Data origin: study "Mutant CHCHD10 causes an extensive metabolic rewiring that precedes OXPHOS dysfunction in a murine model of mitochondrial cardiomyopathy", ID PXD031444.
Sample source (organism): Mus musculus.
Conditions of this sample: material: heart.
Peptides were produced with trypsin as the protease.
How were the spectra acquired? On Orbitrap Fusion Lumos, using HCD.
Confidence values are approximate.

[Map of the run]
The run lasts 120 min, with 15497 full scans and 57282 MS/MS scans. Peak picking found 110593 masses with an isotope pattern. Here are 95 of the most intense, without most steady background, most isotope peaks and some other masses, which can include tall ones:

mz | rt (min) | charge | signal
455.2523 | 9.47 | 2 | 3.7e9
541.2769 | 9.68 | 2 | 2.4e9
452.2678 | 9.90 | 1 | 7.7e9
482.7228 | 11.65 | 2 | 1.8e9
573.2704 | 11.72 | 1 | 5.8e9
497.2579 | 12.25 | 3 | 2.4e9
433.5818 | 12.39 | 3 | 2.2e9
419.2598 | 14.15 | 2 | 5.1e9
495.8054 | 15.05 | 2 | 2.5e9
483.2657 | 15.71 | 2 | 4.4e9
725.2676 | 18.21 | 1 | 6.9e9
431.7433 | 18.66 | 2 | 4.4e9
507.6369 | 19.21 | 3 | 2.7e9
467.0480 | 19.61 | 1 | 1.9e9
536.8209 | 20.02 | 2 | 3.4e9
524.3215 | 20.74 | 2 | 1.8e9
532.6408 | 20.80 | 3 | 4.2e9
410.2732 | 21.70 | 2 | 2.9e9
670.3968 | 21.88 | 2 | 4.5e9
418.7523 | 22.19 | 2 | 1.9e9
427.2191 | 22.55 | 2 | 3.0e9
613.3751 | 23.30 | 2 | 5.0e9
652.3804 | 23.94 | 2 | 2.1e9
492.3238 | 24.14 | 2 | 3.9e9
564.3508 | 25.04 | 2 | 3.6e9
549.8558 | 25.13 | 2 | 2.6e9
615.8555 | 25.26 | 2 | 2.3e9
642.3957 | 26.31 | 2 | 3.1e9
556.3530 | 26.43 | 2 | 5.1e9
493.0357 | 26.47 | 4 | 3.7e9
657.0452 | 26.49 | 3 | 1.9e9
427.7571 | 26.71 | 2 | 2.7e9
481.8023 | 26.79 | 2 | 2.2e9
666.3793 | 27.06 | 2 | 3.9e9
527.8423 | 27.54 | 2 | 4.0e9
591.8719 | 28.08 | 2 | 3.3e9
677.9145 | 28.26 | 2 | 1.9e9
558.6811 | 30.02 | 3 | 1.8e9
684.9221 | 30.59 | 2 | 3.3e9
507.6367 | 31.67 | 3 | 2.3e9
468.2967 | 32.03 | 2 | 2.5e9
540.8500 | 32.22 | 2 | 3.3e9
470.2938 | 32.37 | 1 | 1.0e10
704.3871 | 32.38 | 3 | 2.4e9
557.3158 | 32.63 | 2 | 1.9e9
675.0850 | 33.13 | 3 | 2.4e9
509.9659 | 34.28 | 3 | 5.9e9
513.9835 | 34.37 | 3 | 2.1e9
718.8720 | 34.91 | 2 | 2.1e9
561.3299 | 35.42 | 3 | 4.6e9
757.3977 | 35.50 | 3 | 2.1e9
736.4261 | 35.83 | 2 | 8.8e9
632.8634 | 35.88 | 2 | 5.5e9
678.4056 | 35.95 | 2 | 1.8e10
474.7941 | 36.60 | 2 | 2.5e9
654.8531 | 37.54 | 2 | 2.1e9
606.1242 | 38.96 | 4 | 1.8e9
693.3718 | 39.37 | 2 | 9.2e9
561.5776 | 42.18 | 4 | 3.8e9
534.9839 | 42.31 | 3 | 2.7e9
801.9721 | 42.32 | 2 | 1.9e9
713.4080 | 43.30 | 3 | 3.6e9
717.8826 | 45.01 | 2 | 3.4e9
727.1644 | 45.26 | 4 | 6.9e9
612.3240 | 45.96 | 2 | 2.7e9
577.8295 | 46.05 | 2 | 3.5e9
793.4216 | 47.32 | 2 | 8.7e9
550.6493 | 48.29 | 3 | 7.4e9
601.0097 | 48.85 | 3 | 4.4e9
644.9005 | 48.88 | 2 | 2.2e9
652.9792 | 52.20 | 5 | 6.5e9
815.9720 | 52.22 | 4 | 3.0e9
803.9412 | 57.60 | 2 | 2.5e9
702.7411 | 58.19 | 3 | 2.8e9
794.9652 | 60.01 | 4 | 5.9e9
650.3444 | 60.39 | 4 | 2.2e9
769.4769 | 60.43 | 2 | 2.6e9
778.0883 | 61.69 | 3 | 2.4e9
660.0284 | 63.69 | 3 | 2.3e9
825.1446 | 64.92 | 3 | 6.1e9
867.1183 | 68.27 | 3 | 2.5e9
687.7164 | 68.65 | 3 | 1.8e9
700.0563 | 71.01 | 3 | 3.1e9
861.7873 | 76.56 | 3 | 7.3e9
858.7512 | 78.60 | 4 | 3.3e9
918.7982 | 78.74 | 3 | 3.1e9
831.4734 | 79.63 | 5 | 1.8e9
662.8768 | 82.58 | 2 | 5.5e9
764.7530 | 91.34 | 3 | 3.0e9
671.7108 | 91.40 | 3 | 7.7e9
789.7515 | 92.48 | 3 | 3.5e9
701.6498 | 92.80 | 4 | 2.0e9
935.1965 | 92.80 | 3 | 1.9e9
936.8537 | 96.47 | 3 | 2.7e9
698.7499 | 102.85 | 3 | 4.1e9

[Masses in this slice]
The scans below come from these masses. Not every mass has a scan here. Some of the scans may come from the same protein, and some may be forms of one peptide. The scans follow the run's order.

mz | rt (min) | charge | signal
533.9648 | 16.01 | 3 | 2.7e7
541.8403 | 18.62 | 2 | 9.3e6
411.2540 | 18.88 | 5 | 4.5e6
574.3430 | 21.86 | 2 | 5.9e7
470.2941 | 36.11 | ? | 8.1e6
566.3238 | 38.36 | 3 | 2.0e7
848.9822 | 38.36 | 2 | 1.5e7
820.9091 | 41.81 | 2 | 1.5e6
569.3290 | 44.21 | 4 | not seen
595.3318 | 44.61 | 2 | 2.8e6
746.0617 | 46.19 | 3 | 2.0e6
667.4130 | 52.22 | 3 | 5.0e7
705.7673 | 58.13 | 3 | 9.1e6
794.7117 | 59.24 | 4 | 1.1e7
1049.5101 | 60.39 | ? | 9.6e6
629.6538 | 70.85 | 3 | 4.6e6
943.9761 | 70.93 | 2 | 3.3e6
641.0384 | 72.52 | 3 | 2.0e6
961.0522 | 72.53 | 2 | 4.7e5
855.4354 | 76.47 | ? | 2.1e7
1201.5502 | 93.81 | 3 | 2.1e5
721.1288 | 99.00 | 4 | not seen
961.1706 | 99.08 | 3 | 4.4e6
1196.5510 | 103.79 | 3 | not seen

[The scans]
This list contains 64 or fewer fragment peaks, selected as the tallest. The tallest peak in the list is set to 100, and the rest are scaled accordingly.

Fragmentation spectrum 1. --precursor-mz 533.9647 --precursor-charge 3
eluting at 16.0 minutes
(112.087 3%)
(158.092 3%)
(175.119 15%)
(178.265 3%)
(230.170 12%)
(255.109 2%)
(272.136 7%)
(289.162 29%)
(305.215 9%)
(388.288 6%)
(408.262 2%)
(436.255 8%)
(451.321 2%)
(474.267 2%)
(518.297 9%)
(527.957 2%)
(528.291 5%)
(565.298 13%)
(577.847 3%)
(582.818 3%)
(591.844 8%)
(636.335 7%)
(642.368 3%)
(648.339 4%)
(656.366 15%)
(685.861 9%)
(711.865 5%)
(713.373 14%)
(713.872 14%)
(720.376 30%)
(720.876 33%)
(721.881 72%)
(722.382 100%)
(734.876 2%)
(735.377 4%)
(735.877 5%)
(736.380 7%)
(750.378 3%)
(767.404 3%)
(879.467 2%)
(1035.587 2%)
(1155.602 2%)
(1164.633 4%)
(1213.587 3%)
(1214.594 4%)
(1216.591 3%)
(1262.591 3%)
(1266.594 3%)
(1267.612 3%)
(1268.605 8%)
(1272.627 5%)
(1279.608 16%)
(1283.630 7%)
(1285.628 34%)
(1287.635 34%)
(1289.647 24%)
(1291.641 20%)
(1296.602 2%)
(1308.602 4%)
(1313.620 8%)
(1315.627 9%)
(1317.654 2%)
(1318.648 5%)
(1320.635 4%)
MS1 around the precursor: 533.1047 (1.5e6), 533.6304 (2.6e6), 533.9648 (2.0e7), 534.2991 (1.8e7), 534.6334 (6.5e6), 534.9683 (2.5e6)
Peak labels: 175.119 is y1 +R | 289.162 is y2 +N | 1035.587 is y6 | 518.297 is y6^2 | 1164.633 is y7 +E | 582.818 is y7^2 | 436.255 is b1 +[TMTpro]-M | 565.298 is b2 +E | 636.335 is b3 +A | 750.378 is b4 +N | 591.844 is b5^2 +K[TMTpro] | 656.366 is b6^2 +E | 158.092 is y1-NH3 | 272.136 is y2-NH3 | 474.267 is y5-NH3^2 | 408.262 is a1 | 722.382 is a4 | 527.957 is parent-H2O^3 | 528.291 is parent-NH3^3 | 112.087 is Imm-R-NH3 | 305.215 is tag ion
Possible sequences:
1. [TMTpro]-MEANK[TMTpro]ENR: near certain, 99%
Protein: Stathmin (Stmn1, P54227)

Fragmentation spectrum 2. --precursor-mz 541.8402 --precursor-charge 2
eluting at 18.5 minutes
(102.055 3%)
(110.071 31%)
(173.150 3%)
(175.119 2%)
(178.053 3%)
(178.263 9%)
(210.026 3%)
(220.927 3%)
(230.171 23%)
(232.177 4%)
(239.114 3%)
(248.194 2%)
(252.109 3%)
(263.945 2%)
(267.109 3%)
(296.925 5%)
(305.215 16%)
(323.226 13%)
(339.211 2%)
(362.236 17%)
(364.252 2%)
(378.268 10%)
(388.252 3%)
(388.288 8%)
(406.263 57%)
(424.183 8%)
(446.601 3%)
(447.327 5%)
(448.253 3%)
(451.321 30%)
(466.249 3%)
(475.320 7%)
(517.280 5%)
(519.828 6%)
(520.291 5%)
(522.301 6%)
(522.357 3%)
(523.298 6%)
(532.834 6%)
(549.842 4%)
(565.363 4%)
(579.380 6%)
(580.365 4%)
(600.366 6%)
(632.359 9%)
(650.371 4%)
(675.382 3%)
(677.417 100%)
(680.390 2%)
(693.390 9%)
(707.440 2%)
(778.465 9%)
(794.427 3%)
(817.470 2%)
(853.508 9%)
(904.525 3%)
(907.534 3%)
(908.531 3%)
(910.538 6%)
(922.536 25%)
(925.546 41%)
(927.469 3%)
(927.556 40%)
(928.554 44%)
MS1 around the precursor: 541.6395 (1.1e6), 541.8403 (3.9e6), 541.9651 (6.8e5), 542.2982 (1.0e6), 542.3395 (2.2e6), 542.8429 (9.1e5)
Peak labels: none
Possible sequences: none found

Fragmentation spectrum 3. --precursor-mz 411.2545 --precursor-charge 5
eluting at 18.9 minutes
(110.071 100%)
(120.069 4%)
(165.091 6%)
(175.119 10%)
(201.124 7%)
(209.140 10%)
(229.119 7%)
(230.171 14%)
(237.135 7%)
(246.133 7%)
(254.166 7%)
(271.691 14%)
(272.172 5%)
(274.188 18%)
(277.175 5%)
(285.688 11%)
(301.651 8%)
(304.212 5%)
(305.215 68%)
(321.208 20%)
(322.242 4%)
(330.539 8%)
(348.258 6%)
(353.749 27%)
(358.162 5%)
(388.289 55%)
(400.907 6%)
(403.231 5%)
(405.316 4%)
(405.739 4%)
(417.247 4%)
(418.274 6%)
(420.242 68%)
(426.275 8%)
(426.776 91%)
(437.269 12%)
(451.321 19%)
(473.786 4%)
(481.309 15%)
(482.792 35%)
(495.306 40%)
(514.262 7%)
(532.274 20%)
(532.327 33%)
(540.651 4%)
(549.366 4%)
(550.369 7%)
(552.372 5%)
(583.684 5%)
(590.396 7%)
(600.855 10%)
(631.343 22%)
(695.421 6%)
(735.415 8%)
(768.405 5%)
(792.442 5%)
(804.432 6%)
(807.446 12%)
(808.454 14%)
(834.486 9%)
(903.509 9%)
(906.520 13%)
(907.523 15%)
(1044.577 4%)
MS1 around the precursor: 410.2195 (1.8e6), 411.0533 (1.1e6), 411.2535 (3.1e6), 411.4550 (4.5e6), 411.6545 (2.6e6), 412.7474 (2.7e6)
Peak labels: 451.321 is y1 +K[TMTpro] | 304.212 is y2^2 +R | 353.749 is y3^2 +V | 418.274 is y4^2 +E | 482.792 is y5^2 +E | 532.327 is y6^2 +V | 600.855 is y7^2 +H | 400.907 is y7^3 | 420.242 is b1 +[TMTpro]-D | 426.776 is b2^2 +K[TMTpro] | 495.306 is b3^2 +H | 330.539 is b3^3 | 590.396 is y2-NH3 | 473.786 is y5-H2O^2 | 201.124 is int VE-CO | 209.140 is int HV-CO | 229.119 is int VE | 237.135 is int HV | 358.162 is int VEE | 514.262 is int EEVR | 110.071 is Imm-H | 305.215 is tag ion
Possible sequences:
1. [TMTpro]-DK[TMTpro]HVEEVRK[TMTpro]: near certain, 99%
Protein: Stathmin (Stmn1, P54227)

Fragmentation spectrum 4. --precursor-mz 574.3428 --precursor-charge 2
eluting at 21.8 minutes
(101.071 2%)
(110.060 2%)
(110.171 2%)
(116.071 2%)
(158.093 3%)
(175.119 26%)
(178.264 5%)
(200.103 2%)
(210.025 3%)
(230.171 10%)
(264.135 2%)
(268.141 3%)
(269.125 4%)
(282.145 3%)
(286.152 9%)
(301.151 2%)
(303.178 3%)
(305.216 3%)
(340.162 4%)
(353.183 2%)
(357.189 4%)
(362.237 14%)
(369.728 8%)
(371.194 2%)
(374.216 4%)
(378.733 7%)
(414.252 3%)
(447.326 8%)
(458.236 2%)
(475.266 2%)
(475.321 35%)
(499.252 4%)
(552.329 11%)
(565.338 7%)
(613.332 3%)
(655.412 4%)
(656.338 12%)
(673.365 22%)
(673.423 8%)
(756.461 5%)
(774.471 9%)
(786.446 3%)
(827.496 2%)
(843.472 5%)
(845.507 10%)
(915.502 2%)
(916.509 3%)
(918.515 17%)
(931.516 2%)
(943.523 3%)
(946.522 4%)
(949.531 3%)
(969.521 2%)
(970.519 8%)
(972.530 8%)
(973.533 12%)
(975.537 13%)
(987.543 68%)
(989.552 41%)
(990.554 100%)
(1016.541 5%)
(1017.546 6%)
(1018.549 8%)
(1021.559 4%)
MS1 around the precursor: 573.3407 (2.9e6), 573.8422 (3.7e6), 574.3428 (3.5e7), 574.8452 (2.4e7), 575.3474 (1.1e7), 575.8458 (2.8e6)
Peak labels: 175.119 is y1 +R | 303.178 is y2 +Q | 374.216 is y3 +A | 475.266 is y4 +T | 673.365 is y6 +PT | 786.446 is y7 +L | 362.237 is b1 +[TMTpro]-G | 475.321 is b2 +L | 673.423 is b4 +PT | 774.471 is b5 +T | 845.507 is b6 +A | 158.093 is y1-NH3 | 286.152 is y2-NH3 | 357.189 is y3-NH3 | 458.236 is y4-NH3 | 656.338 is y6-NH3 | 655.412 is b4-H2O | 756.461 is b5-H2O | 827.496 is b6-H2O | 447.326 is a2 | 565.338 is parent-H2O^2 | 301.151 is int TAQ | 371.194 is int PTTA | 499.252 is int PTTAQ | 101.071 is Imm-Q | 305.216 is tag ion
Possible sequences:
1. [TMTpro]-GLPTTAQR: near certain, 99%
Protein: Polyadenylate-binding protein (Pabpc4, Q6PHQ9)

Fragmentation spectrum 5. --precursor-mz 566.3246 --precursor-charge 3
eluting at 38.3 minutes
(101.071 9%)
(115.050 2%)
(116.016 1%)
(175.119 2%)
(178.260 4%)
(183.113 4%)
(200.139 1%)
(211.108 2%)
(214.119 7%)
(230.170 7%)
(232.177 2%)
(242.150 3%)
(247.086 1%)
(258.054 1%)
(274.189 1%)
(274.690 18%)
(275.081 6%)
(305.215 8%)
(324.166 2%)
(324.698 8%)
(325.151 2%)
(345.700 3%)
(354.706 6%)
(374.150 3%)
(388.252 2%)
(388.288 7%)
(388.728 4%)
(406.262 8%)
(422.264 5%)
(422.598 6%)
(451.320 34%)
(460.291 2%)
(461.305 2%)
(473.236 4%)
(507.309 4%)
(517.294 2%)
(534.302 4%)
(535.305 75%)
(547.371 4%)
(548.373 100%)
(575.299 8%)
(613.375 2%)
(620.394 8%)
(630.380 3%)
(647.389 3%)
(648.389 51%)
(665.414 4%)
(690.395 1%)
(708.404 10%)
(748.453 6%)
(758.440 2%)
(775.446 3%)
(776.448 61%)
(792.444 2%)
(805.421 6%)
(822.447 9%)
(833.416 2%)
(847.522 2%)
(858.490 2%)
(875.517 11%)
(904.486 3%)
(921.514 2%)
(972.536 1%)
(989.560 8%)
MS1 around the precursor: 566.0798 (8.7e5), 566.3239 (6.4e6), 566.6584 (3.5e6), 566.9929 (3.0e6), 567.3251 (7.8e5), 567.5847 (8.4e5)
Peak labels: 451.320 is y1 +K[TMTpro] | 548.373 is y2 +P | 274.690 is y2^2 | 708.404 is y3 +C[Carbamidomethyl] | 354.706 is y3^2 | 822.447 is y4 +N | 921.514 is y5 +V | 406.262 is b1 +[TMTpro]-T | 535.305 is b2 +E | 648.389 is b3 +I | 776.448 is b4 +Q | 875.517 is b5 +V | 989.560 is b6 +N | 690.395 is y3-H2O | 805.421 is y4-NH3 | 904.486 is y5-NH3 | 517.294 is b2-H2O | 630.380 is b3-H2O | 758.440 is b4-H2O | 858.490 is b5-NH3 | 972.536 is b6-NH3 | 507.309 is a2 | 620.394 is a3 | 748.453 is a4 | 847.522 is a5 | 214.119 is int VN | 242.150 is int IQ | 247.086 is int NC[Carbamidomethyl]-CO | 275.081 is int NC[Carbamidomethyl] | 374.150 is int VNC[Carbamidomethyl] | 101.071 is Imm-Q | 305.215 is tag ion
Possible sequences:
1. [TMTpro]-TEIQVNC[Carbamidomethyl]PK[TMTpro]: near certain, 99%
Protein: Synaptophysin-like protein 1 (Sypl1, O09117)

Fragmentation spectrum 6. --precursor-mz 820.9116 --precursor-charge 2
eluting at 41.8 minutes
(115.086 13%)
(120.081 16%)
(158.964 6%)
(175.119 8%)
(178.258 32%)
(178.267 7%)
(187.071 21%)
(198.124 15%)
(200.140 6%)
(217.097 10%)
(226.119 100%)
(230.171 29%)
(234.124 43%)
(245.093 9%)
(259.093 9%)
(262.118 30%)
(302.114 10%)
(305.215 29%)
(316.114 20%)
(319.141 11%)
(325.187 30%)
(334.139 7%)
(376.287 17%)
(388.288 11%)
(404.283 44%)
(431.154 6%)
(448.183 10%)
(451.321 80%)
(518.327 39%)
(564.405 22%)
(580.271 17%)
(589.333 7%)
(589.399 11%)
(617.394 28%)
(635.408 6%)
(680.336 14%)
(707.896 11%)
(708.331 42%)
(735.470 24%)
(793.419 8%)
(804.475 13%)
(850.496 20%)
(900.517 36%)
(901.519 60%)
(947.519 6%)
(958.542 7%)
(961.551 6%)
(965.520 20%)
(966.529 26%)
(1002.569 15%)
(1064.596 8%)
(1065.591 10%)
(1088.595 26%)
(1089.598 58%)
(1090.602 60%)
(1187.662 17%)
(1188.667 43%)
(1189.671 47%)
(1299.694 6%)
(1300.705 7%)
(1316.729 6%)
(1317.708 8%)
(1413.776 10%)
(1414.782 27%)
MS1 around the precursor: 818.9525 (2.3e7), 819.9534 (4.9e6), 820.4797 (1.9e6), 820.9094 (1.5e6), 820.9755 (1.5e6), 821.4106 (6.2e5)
Peak labels: 451.321 is y1 +K[TMTpro] | 564.405 is y2 +L | 735.470 is y4 +GN | 850.496 is y5 +D | 965.520 is y6 +D | 1064.596 is y7 +V | 262.118 is b2 +NF | 319.141 is b3 +G | 448.183 is b4 +E | 947.519 is y6-H2O | 245.093 is b2-NH3 | 302.114 is b3-NH3 | 431.154 is b4-NH3 | 234.124 is a2 | 316.114 is int GEE | 334.139 is int FGE | 120.081 is Imm-F | 305.215 is tag ion | 1065.591 is y7 13C
Possible sequences:
1. NFGEEVDDGNLK[TMTpro]: near certain, 99%
Protein: Polyadenylate-binding protein (Pabpc4, Q6PHQ9)

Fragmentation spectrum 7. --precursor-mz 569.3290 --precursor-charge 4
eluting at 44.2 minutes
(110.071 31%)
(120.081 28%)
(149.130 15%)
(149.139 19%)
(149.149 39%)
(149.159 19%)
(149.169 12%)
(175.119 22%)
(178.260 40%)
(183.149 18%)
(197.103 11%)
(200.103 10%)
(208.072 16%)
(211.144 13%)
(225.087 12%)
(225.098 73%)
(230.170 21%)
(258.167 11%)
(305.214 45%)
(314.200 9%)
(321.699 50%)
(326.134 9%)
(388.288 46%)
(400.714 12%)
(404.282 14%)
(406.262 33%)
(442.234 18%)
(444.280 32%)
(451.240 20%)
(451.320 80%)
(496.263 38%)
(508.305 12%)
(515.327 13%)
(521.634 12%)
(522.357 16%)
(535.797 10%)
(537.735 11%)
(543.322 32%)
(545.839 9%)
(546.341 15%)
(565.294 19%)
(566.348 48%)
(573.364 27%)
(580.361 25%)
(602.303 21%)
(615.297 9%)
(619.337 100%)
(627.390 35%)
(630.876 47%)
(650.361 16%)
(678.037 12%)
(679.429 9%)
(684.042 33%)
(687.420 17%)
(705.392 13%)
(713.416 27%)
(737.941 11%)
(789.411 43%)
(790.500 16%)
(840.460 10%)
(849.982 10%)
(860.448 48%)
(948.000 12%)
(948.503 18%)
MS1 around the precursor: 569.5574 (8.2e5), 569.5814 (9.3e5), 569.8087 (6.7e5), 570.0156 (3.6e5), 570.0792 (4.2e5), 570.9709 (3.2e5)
Peak labels: none
Possible sequences: unknown

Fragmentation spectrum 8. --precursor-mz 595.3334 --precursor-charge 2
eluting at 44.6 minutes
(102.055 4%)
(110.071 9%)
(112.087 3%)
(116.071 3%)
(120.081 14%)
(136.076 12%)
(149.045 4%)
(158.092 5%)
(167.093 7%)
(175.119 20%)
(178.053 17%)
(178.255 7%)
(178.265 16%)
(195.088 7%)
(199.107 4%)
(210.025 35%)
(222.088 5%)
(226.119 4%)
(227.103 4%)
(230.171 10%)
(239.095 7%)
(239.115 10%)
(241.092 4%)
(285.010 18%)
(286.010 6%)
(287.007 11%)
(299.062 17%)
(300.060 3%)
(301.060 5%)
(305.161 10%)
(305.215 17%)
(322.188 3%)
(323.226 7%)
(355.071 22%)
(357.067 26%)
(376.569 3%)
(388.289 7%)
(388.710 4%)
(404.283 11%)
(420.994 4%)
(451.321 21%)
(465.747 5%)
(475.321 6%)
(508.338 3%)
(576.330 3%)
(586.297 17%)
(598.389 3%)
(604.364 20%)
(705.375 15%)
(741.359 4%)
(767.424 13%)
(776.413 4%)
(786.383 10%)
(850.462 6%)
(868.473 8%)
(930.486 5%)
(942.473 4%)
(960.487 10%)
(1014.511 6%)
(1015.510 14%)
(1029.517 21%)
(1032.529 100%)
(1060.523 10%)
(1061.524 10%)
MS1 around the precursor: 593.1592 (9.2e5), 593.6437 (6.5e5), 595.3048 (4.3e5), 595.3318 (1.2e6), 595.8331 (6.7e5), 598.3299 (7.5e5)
Peak labels: 175.119 is y1 +R | 322.188 is y2 +F | 586.297 is y4 +YT | 786.383 is y6 +AE | 404.283 is b1 +[TMTpro]-V | 475.321 is b2 +A | 604.364 is b3 +E | 767.424 is b4 +Y | 868.473 is b5 +T | 158.092 is y1-NH3 | 305.161 is y2-NH3 | 850.462 is b5-H2O | 102.055 is Imm-E | 112.087 is Imm-R-NH3 | 120.081 is Imm-F | 136.076 is Imm-Y | 305.215 is tag ion
Possible sequences:
1. [TMTpro]-VAEYTFR: near certain, 99%
Protein: N-acylglucosamine 2-epimerase (Renbp, P82343)

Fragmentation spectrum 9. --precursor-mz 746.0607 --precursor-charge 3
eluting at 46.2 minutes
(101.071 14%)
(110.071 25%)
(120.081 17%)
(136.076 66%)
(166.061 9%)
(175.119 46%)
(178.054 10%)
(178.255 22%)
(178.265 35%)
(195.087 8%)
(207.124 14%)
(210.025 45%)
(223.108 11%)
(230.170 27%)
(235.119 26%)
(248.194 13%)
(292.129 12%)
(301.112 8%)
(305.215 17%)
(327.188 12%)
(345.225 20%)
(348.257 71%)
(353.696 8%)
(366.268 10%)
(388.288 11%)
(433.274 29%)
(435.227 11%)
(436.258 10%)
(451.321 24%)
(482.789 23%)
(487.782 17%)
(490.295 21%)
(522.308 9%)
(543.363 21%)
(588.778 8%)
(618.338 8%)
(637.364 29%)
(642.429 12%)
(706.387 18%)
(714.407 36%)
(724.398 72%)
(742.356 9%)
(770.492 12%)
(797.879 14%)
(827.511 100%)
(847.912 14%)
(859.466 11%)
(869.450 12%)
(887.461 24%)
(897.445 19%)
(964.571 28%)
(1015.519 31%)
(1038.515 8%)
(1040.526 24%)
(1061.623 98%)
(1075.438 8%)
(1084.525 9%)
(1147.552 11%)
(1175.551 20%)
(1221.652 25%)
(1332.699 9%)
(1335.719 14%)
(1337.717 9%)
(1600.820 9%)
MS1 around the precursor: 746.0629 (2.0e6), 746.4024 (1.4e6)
Peak labels: 175.119 is y1 +R | 345.225 is y3 +AV | 543.363 is y5 +VV | 642.429 is y6 +V | 770.492 is y7 +Q | 827.511 is y8 +G | 964.571 is y9 +H | 482.789 is y9^2 | 1061.623 is y10 +P | 1221.652 is y11 +C[Carbamidomethyl] | 433.274 is b1 +[TMTpro]-Q | 490.295 is b2 +G | 637.364 is b3 +F | 724.398 is b4 +S | 887.461 is b5 +Y | 1015.519 is b6 +Q | 1175.551 is b7 +C[Carbamidomethyl] | 797.879 is b11^2 | 1332.699 is y12-NH3 | 706.387 is b4-H2O | 869.450 is b5-H2O | 859.466 is a5 | 1147.552 is a7 | 195.087 is int HG | 207.124 is int PH-CO | 235.119 is int PH | 292.129 is int YQ | 618.338 is int PHGQVV | 101.071 is Imm-Q | 110.071 is Imm-H | 120.081 is Imm-F | 136.076 is Imm-Y | 305.215 is tag ion
Possible sequences:
1. [TMTpro]-QGFSYQC[Carbamidomethyl]PHGQVVVAVR: near certain, 99%
Protein: Dermatopontin (Dpt, Q9QZZ6)

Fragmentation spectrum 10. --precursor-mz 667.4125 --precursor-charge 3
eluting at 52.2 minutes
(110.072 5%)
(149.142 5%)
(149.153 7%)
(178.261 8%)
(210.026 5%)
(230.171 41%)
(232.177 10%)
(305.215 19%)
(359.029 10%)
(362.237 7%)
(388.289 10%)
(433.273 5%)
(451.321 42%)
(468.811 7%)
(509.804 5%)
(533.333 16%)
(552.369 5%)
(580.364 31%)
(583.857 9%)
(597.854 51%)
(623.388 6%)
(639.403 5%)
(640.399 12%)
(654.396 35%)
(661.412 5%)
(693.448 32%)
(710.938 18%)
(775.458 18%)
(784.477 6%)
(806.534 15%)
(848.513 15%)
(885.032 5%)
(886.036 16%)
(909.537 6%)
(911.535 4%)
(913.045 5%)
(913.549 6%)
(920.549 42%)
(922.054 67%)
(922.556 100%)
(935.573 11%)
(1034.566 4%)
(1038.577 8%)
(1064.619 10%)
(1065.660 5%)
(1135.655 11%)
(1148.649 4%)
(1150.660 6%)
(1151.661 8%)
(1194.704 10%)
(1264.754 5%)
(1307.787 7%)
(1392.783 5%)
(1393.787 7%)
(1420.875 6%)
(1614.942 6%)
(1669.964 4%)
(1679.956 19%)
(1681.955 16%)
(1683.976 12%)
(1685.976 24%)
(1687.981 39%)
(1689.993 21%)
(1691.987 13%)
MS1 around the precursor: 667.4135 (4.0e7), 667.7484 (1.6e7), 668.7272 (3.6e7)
Peak labels: 451.321 is y1 +K[TMTpro] | 580.364 is y2 +E | 693.448 is y3 +L | 806.534 is y4 +I | 935.573 is y5 +E | 1064.619 is y6 +E | 1135.655 is y7 +A | 784.477 is y8^2 +K[TMTpro] | 362.237 is b1 +[TMTpro]-G | 433.273 is b2 +A | 468.811 is b4^2 +K[TMTpro]A | 1065.660 is b5 +E | 533.333 is b5^2 | 1194.704 is b6 +E | 597.854 is b6^2 | 1307.787 is b7 +I | 654.396 is b7^2 | 1420.875 is b8 +L | 710.938 is b8^2 | 775.458 is b9^2 +E | 661.412 is parent-H2O^3 | 305.215 is tag ion
Possible sequences:
1. [TMTpro]-GAK[TMTpro]AEEILEK[TMTpro]: near certain, 99%
Protein: Large ribosomal subunit protein uL5 (Rpl11, Q9CXW4)

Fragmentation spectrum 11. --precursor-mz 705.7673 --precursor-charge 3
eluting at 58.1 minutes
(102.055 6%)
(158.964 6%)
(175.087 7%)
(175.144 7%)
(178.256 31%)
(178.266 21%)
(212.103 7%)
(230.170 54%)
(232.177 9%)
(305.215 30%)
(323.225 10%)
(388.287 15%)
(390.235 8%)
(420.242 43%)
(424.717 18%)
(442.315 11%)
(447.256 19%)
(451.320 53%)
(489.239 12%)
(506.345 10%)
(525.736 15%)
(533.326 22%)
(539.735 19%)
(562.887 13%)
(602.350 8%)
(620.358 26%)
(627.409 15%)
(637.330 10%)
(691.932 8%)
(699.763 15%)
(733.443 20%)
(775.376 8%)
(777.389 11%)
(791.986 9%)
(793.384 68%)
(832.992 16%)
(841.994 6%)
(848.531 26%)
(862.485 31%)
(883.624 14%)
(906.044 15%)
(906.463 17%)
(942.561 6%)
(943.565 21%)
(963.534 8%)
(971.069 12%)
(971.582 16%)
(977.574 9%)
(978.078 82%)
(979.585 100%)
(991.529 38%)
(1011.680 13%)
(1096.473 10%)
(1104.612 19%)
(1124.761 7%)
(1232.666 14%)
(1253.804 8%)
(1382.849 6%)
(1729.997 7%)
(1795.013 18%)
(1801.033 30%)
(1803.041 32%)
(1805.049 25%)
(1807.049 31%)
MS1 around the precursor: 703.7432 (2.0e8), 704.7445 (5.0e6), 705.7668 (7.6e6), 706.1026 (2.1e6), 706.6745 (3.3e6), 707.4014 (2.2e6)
Peak labels: 451.320 is y1 +K[TMTpro] | 883.624 is y2 +K[TMTpro] | 442.315 is y2^2 | 1011.680 is y3 +Q | 506.345 is y3^2 | 1124.761 is y4 +I | 562.887 is y4^2 | 1253.804 is y5 +E | 627.409 is y5^2 | 1382.849 is y6 +E | 691.932 is y6^2 | 791.986 is y8^2 +SL | 848.531 is y9^2 +L | 420.242 is b1 +[TMTpro]-D | 533.326 is b2 +L | 620.358 is b3 +S | 733.443 is b4 +L | 862.485 is b5 +E | 991.529 is b6 +E | 1104.612 is b7 +I | 1232.666 is b8 +Q | 832.992 is b9^2 +K[TMTpro] | 602.350 is b3-H2O | 963.534 is a6 | 699.763 is parent-H2O^3 | 102.055 is Imm-E | 305.215 is tag ion
Possible sequences:
1. [TMTpro]-DLSLEEIQK[TMTpro]K[TMTpro]: near certain, 99%
Protein: Stathmin (Stmn1, P54227) (or a close relative)

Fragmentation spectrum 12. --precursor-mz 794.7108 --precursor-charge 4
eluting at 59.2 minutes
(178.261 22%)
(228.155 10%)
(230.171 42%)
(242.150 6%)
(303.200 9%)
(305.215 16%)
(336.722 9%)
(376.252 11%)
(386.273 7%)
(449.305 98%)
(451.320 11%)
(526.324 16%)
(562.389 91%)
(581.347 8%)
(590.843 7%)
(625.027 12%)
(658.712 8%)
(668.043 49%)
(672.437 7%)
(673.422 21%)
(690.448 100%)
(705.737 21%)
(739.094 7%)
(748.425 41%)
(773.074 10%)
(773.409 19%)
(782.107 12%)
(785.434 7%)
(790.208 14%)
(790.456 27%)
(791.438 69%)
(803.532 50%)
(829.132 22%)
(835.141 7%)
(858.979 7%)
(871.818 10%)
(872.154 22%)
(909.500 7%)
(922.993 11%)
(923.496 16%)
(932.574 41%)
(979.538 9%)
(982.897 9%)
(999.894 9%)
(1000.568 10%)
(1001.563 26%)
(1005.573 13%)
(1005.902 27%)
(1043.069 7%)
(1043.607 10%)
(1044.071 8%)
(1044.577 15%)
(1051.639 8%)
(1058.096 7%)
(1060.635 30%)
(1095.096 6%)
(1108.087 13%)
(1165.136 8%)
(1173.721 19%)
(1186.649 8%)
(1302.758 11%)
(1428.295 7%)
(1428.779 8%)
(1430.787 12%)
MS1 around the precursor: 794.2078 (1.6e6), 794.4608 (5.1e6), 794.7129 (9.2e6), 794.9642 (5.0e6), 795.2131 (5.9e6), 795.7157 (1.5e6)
Peak labels: none
Possible sequences: no peptide assigned

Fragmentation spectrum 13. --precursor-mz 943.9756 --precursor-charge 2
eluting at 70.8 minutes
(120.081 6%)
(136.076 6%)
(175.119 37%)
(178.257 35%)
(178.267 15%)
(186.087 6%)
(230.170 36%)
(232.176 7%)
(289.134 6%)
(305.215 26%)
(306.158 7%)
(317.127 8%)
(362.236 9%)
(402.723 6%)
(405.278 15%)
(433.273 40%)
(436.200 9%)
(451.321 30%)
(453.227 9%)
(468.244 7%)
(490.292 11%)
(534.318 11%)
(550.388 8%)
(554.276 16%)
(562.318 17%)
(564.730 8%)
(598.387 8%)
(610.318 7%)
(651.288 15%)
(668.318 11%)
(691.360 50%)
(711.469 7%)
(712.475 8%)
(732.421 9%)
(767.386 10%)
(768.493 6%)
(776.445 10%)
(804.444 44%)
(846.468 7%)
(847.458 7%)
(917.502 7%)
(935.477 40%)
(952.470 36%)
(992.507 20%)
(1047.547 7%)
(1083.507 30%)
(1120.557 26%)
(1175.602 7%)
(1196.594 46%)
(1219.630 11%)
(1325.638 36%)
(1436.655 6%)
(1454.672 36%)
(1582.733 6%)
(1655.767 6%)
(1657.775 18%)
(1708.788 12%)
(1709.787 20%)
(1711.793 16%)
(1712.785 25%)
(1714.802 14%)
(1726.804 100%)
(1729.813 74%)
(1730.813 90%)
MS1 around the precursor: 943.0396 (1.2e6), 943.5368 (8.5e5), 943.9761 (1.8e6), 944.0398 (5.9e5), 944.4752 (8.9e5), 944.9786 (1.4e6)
Peak labels: 175.119 is y1 +R | 306.158 is y2 +M | 453.227 is y3 +F | 554.276 is y4 +T | 668.318 is y5 +N | 767.386 is y6 +V | 952.470 is y8 +GQ | 1083.507 is y9 +M | 1196.594 is y10 +L | 1325.638 is y11 +E | 1454.672 is y12 +E | 433.273 is b1 +[TMTpro]-Q | 562.318 is b2 +E | 691.360 is b3 +E | 804.444 is b4 +L | 935.477 is b5 +M | 992.507 is b6 +G | 1120.557 is b7 +Q | 1219.630 is b8 +V | 289.134 is y2-NH3 | 436.200 is y3-NH3 | 651.288 is y5-NH3 | 1436.655 is y12-H2O | 405.278 is a1 | 534.318 is a2 | 776.445 is a4 | 186.087 is int GQ | 317.127 is int MGQ | 120.081 is Imm-F | 305.215 is tag ion
Possible sequences:
1. [TMTpro]-QEELMGQVNTFMR: near certain, 99%
Protein: Deoxyguanosine kinase, mitochondrial (Dguok, Q9QX60)
Likely also present: [TMTpro]-GQLENAEQLFK[TMTpro] (2+), giving 451.321 is y1 | 490.292 is b2 | 598.387 is y2 | 711.469 is y3 | 732.421 is b4 | 846.468 is b5 | 917.502 is b6

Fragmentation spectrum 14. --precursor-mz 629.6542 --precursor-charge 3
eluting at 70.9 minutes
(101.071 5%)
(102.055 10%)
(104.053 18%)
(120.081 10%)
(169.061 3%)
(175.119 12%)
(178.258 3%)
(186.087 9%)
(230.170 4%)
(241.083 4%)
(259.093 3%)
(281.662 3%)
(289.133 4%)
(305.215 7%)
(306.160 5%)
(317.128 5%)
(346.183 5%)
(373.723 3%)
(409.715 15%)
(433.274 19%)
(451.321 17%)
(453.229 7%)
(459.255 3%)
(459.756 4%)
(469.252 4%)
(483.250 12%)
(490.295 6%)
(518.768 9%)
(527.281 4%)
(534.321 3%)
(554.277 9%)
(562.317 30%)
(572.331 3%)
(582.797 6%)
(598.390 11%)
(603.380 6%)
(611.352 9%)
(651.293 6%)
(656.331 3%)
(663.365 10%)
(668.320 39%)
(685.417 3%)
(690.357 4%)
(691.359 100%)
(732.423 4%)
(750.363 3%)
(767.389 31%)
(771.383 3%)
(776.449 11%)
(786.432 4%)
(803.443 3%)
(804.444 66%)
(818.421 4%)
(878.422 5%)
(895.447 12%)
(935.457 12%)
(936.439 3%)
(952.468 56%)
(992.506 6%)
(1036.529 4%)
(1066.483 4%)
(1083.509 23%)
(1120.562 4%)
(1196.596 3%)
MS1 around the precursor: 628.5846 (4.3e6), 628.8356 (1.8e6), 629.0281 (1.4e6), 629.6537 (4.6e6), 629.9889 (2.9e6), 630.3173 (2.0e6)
The same neutral mass as scan 13, in a different charge state and at about the same time. Shared peaks include that scan's y2, y3, y4, y5, y6, y8, y9 and y10.
Peak labels: 175.119 is y1 +R | 306.160 is y2 +M | 453.229 is y3 +F | 554.277 is y4 +T | 668.320 is y5 +N | 767.389 is y6 +V | 895.447 is y7 +Q | 952.468 is y8 +G | 1083.509 is y9 +M | 1196.596 is y10 +L | 433.274 is b1 +[TMTpro]-Q | 562.317 is b2 +E | 691.359 is b3 +E | 804.444 is b4 +L | 992.506 is b6 +MG | 1120.562 is b7 +Q | 289.133 is y2-NH3 | 651.293 is y5-NH3 | 750.363 is y6-NH3 | 878.422 is y7-NH3 | 1066.483 is y9-NH3 | 786.432 is b4-H2O | 534.321 is a2 | 663.365 is a3 | 776.449 is a4 | 186.087 is int GQ | 241.083 is int EE-H2O | 259.093 is int EE | 317.128 is int MGQ | 101.071 is Imm-Q | 102.055 is Imm-E | 104.053 is Imm-M | 120.081 is Imm-F | 305.215 is tag ion
Possible sequences:
1. [TMTpro]-QEELMGQVNTFMR: near certain, 99%
Protein: Deoxyguanosine kinase, mitochondrial (Dguok, Q9QX60)

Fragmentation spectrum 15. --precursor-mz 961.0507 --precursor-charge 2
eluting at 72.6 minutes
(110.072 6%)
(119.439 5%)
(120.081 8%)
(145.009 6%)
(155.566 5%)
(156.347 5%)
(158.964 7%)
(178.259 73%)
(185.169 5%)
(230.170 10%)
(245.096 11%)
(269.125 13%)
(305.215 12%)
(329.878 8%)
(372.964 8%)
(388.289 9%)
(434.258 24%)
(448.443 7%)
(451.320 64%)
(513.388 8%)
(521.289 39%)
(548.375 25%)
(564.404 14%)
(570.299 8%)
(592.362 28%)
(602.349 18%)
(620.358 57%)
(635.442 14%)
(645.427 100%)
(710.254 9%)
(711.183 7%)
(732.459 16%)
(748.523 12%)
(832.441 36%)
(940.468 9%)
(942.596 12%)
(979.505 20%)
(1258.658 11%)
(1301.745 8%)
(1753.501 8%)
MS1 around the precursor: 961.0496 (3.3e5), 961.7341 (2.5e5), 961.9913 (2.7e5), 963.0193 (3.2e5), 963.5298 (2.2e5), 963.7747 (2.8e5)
Peak labels: 451.320 is y1 +K[TMTpro] | 548.375 is y2 +P | 645.427 is y3 +P | 732.459 is y4 +S | 942.596 is y6 +PL | 1301.745 is y9 +PDF | 434.258 is b1 +[TMTpro]-E | 521.289 is b2 +S | 620.358 is b3 +V | 832.441 is b5 +PD | 979.505 is b6 +F | 602.349 is b3-H2O | 1258.658 is b9-H2O | 592.362 is a3 | 120.081 is Imm-F | 305.215 is tag ion
Possible sequences:
1. [TMTpro]-ESVPDFPLSPPK[TMTpro]: near certain, 99%
Protein: Stathmin (Stmn1, P54227)

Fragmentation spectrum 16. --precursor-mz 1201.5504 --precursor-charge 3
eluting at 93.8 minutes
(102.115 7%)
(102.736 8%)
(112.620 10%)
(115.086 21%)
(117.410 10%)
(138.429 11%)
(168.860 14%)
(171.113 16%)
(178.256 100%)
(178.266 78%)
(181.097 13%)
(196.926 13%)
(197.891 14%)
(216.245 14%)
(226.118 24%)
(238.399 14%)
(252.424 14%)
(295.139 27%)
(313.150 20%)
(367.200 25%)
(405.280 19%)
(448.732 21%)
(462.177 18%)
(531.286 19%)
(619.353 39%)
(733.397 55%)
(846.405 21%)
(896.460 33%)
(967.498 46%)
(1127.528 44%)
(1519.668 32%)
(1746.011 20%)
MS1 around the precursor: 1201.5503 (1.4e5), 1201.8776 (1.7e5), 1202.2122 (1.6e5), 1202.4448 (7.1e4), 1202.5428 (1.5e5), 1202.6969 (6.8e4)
Peak labels: 531.286 is y4 | 846.405 is y6 +WE | 1519.668 is y11 | 619.353 is b2 +[TMTpro]-QW | 733.397 is b3 +N | 896.460 is b4 +Y | 967.498 is b5 +A | 1127.528 is b6 +C[Carbamidomethyl] | 405.280 is a1 | 295.139 is int PQS-H2O | 313.150 is int PQS
Possible sequences:
1. [TMTpro]-QWNYAC[Carbamidomethyl]M[Oxidation]PTPQSLGEPTEC[Carbamidomethyl]WWEEINR: very likely, 90%
Protein: Dermatopontin (Dpt, Q9QZZ6)

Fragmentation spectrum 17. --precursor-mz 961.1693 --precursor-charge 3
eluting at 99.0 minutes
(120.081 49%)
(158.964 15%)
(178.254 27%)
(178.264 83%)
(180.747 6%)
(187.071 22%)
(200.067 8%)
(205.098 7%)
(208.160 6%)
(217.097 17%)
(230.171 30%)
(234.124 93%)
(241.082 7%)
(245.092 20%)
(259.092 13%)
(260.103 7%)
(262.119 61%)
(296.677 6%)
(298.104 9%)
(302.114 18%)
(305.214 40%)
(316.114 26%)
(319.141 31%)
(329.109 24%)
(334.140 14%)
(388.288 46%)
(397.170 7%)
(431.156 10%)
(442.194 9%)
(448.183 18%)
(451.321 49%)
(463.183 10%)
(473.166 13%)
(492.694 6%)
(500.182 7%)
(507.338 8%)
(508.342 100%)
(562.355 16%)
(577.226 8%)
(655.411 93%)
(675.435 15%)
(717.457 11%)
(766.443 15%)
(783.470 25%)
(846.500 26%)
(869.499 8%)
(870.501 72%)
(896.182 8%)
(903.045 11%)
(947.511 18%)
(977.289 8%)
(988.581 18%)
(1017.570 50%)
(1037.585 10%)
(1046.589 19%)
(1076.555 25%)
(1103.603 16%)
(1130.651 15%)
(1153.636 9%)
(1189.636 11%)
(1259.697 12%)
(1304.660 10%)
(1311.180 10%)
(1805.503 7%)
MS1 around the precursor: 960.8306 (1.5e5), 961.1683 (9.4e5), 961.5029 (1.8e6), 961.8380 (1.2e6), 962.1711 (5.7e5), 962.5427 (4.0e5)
Relative to scan 6, this peptide measures about 1240.68 Da heavier. Shared peaks include that scan's b2, b3, b4 and y1.
Peak labels: 451.321 is y1 +K[TMTpro] | 508.342 is y2 +G | 655.411 is y3 +F | 783.470 is y4 +Q | 870.501 is y5 +S | 1017.570 is y6 +F | 1130.651 is y7 +L | 1259.697 is y8 +E | 846.500 is y9^2 +K[TMTpro] | 903.045 is y10^2 +L | 988.581 is y12^2 +GN | 1103.603 is y14^2 +DD | 262.119 is b2 +NF | 319.141 is b3 +G | 448.183 is b4 +E | 577.226 is b5 +E | 766.443 is y4-NH3 | 1037.585 is y13-NH3^2 | 245.092 is b2-NH3 | 302.114 is b3-NH3 | 431.156 is b4-NH3 | 234.124 is a2 | 187.071 is int GE | 205.098 is int FG | 241.082 is int EE-H2O | 259.092 is int EE | 298.104 is int GEE-H2O | 316.114 is int GEE | 334.140 is int FGE | 463.183 is int FGEE | 562.355 is int K[TMTpro]E | 675.435 is int LK[TMTpro]E | 717.457 is int GNLK[TMTpro] | 120.081 is Imm-F | 305.214 is tag ion
Possible sequences:
1. NFGEEVDDGNLK[TMTpro]ELFSQFGK[TMTpro]: near certain, 99%
Protein: Polyadenylate-binding protein (Pabpc4, Q6PHQ9)

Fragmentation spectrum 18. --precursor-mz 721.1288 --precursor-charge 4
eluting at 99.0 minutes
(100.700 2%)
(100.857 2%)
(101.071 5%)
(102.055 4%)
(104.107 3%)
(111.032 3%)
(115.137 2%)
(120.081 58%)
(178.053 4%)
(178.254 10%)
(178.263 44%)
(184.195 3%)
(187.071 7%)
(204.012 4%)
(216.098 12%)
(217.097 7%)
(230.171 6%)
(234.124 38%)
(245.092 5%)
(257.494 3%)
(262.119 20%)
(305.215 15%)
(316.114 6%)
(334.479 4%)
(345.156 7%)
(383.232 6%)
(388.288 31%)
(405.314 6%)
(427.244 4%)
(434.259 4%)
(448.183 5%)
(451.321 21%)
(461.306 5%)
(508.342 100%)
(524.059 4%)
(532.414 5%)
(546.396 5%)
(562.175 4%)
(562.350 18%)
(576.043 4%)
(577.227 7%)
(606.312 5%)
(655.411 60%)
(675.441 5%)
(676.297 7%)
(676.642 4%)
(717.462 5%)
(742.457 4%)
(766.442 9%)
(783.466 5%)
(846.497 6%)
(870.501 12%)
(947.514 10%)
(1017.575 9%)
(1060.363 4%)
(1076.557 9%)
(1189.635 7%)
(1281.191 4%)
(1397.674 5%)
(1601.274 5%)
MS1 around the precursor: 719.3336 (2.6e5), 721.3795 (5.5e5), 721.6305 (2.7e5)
The same neutral mass as scan 17, at another charge and at about the same time. The peaks in common include scan 17's b5, y1, y2, y3, y4, y5, y6 and y9^2.
Peak labels: 451.321 is y1 +K[TMTpro] | 508.342 is y2 +G | 655.411 is y3 +F | 783.466 is y4 +Q | 870.501 is y5 +S | 1017.575 is y6 +F | 846.497 is y9^2 +K[TMTpro]EL | 262.119 is b2 +NF | 448.183 is b4 +GE | 577.227 is b5 +E | 676.297 is b6 +V | 766.442 is y4-NH3 | 427.244 is y5-NH3^2 | 245.092 is b2-NH3 | 234.124 is a2 | 187.071 is int GE | 216.098 is int SQ | 316.114 is int GEE | 546.396 is int LK[TMTpro] | 562.350 is int K[TMTpro]E | 675.441 is int LK[TMTpro]E | 717.462 is int GNLK[TMTpro] | 101.071 is Imm-Q | 102.055 is Imm-E | 120.081 is Imm-F | 305.215 is tag ion
Possible sequences:
1. NFGEEVDDGNLK[TMTpro]ELFSQFGK[TMTpro]: near certain, 99%
Protein: Polyadenylate-binding protein (Pabpc4, Q6PHQ9)

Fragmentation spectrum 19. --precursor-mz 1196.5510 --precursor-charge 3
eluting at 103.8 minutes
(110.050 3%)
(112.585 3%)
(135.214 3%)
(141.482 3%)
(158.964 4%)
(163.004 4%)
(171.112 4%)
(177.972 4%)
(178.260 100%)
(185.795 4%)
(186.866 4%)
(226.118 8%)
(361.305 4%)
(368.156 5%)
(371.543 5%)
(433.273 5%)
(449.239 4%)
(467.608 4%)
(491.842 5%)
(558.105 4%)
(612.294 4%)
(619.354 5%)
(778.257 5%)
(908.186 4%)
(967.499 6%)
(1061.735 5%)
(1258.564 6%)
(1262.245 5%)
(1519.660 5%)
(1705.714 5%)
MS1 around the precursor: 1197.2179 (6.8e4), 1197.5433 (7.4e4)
Peak labels: 1519.660 is y11 | 1705.714 is y13 +GE | 433.273 is b1 +[TMTpro]-Q | 619.354 is b2 +W | 967.499 is b5 +NYA | 1258.564 is b7 +C[Carbamidomethyl]M
Possible sequences:
1. [TMTpro]-QWNYAC[Carbamidomethyl]MPTPQSLGEPTEC[Carbamidomethyl]WWEEINR at M+1: toss-up, 60%
Protein: Dermatopontin (Dpt, Q9QZZ6), if the peptide is right

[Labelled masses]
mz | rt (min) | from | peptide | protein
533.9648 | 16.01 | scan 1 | [TMTpro]-MEANK[TMTpro]ENR | Stmn1
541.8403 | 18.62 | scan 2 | unknown | -
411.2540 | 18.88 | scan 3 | [TMTpro]-DK[TMTpro]HVEEVRK[TMTpro] | Stmn1
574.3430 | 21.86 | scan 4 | [TMTpro]-GLPTTAQR | Pabpc4
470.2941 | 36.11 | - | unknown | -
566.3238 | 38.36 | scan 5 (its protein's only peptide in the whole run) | [TMTpro]-TEIQVNC[Carbamidomethyl]PK[TMTpro] | Sypl1 (rests on one peptide)
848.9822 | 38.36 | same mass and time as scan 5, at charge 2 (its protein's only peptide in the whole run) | [TMTpro]-TEIQVNC[Carbamidomethyl]PK[TMTpro] | Sypl1 (rests on one peptide)
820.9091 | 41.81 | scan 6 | NFGEEVDDGNLK[TMTpro] | Pabpc4
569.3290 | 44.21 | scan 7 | unknown | -
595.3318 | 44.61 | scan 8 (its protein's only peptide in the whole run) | [TMTpro]-VAEYTFR | Renbp (rests on one peptide)
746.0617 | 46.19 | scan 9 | [TMTpro]-QGFSYQC[Carbamidomethyl]PHGQVVVAVR | Dpt
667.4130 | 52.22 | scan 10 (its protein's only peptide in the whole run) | [TMTpro]-GAK[TMTpro]AEEILEK[TMTpro] | Rpl11 (rests on one peptide)
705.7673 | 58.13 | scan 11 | [TMTpro]-DLSLEEIQK[TMTpro]K[TMTpro] | Stmn1 (or a close relative)
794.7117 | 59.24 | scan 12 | unknown | -
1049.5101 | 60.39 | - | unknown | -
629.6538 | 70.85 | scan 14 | [TMTpro]-QEELMGQVNTFMR | Dguok
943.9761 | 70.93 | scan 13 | [TMTpro]-QEELMGQVNTFMR | Dguok
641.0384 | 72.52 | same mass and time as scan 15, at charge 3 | [TMTpro]-ESVPDFPLSPPK[TMTpro] | Stmn1
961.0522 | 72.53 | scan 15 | [TMTpro]-ESVPDFPLSPPK[TMTpro] | Stmn1
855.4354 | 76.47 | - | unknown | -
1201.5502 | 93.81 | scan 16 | [TMTpro]-QWNYAC[Carbamidomethyl]M[Oxidation]PTPQSLGEPTEC[Carbamidomethyl]WWEEINR | Dpt
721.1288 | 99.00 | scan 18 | NFGEEVDDGNLK[TMTpro]ELFSQFGK[TMTpro] | Pabpc4
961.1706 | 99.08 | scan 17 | NFGEEVDDGNLK[TMTpro]ELFSQFGK[TMTpro] | Pabpc4
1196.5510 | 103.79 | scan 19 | [TMTpro]-QWNYAC[Carbamidomethyl]MPTPQSLGEPTEC[Carbamidomethyl]WWEEINR at M+1 (uncertain) | Dpt, if the peptide is right

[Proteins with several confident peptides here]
- Scans 1, 3, 11 and 15: 4 peptides of Stathmin (Stmn1, P54227). These scans cover residues 30-41, 44-53, 105-112 and 127-135 of its 149 residues. 1 of the peptides could also come from a close relative.
- Scans 4, 6, 17 and 18: 3 peptides of Polyadenylate-binding protein (Pabpc4, Q6PHQ9). These scans cover residues 197-216 and 476-483 of its 660 residues.
- Scans 9 and 16: 2 peptides of Dermatopontin (Dpt, Q9QZZ6). These scans cover residues 44-60 and 72-97 of its 201 residues. Scan 19 may belong here too.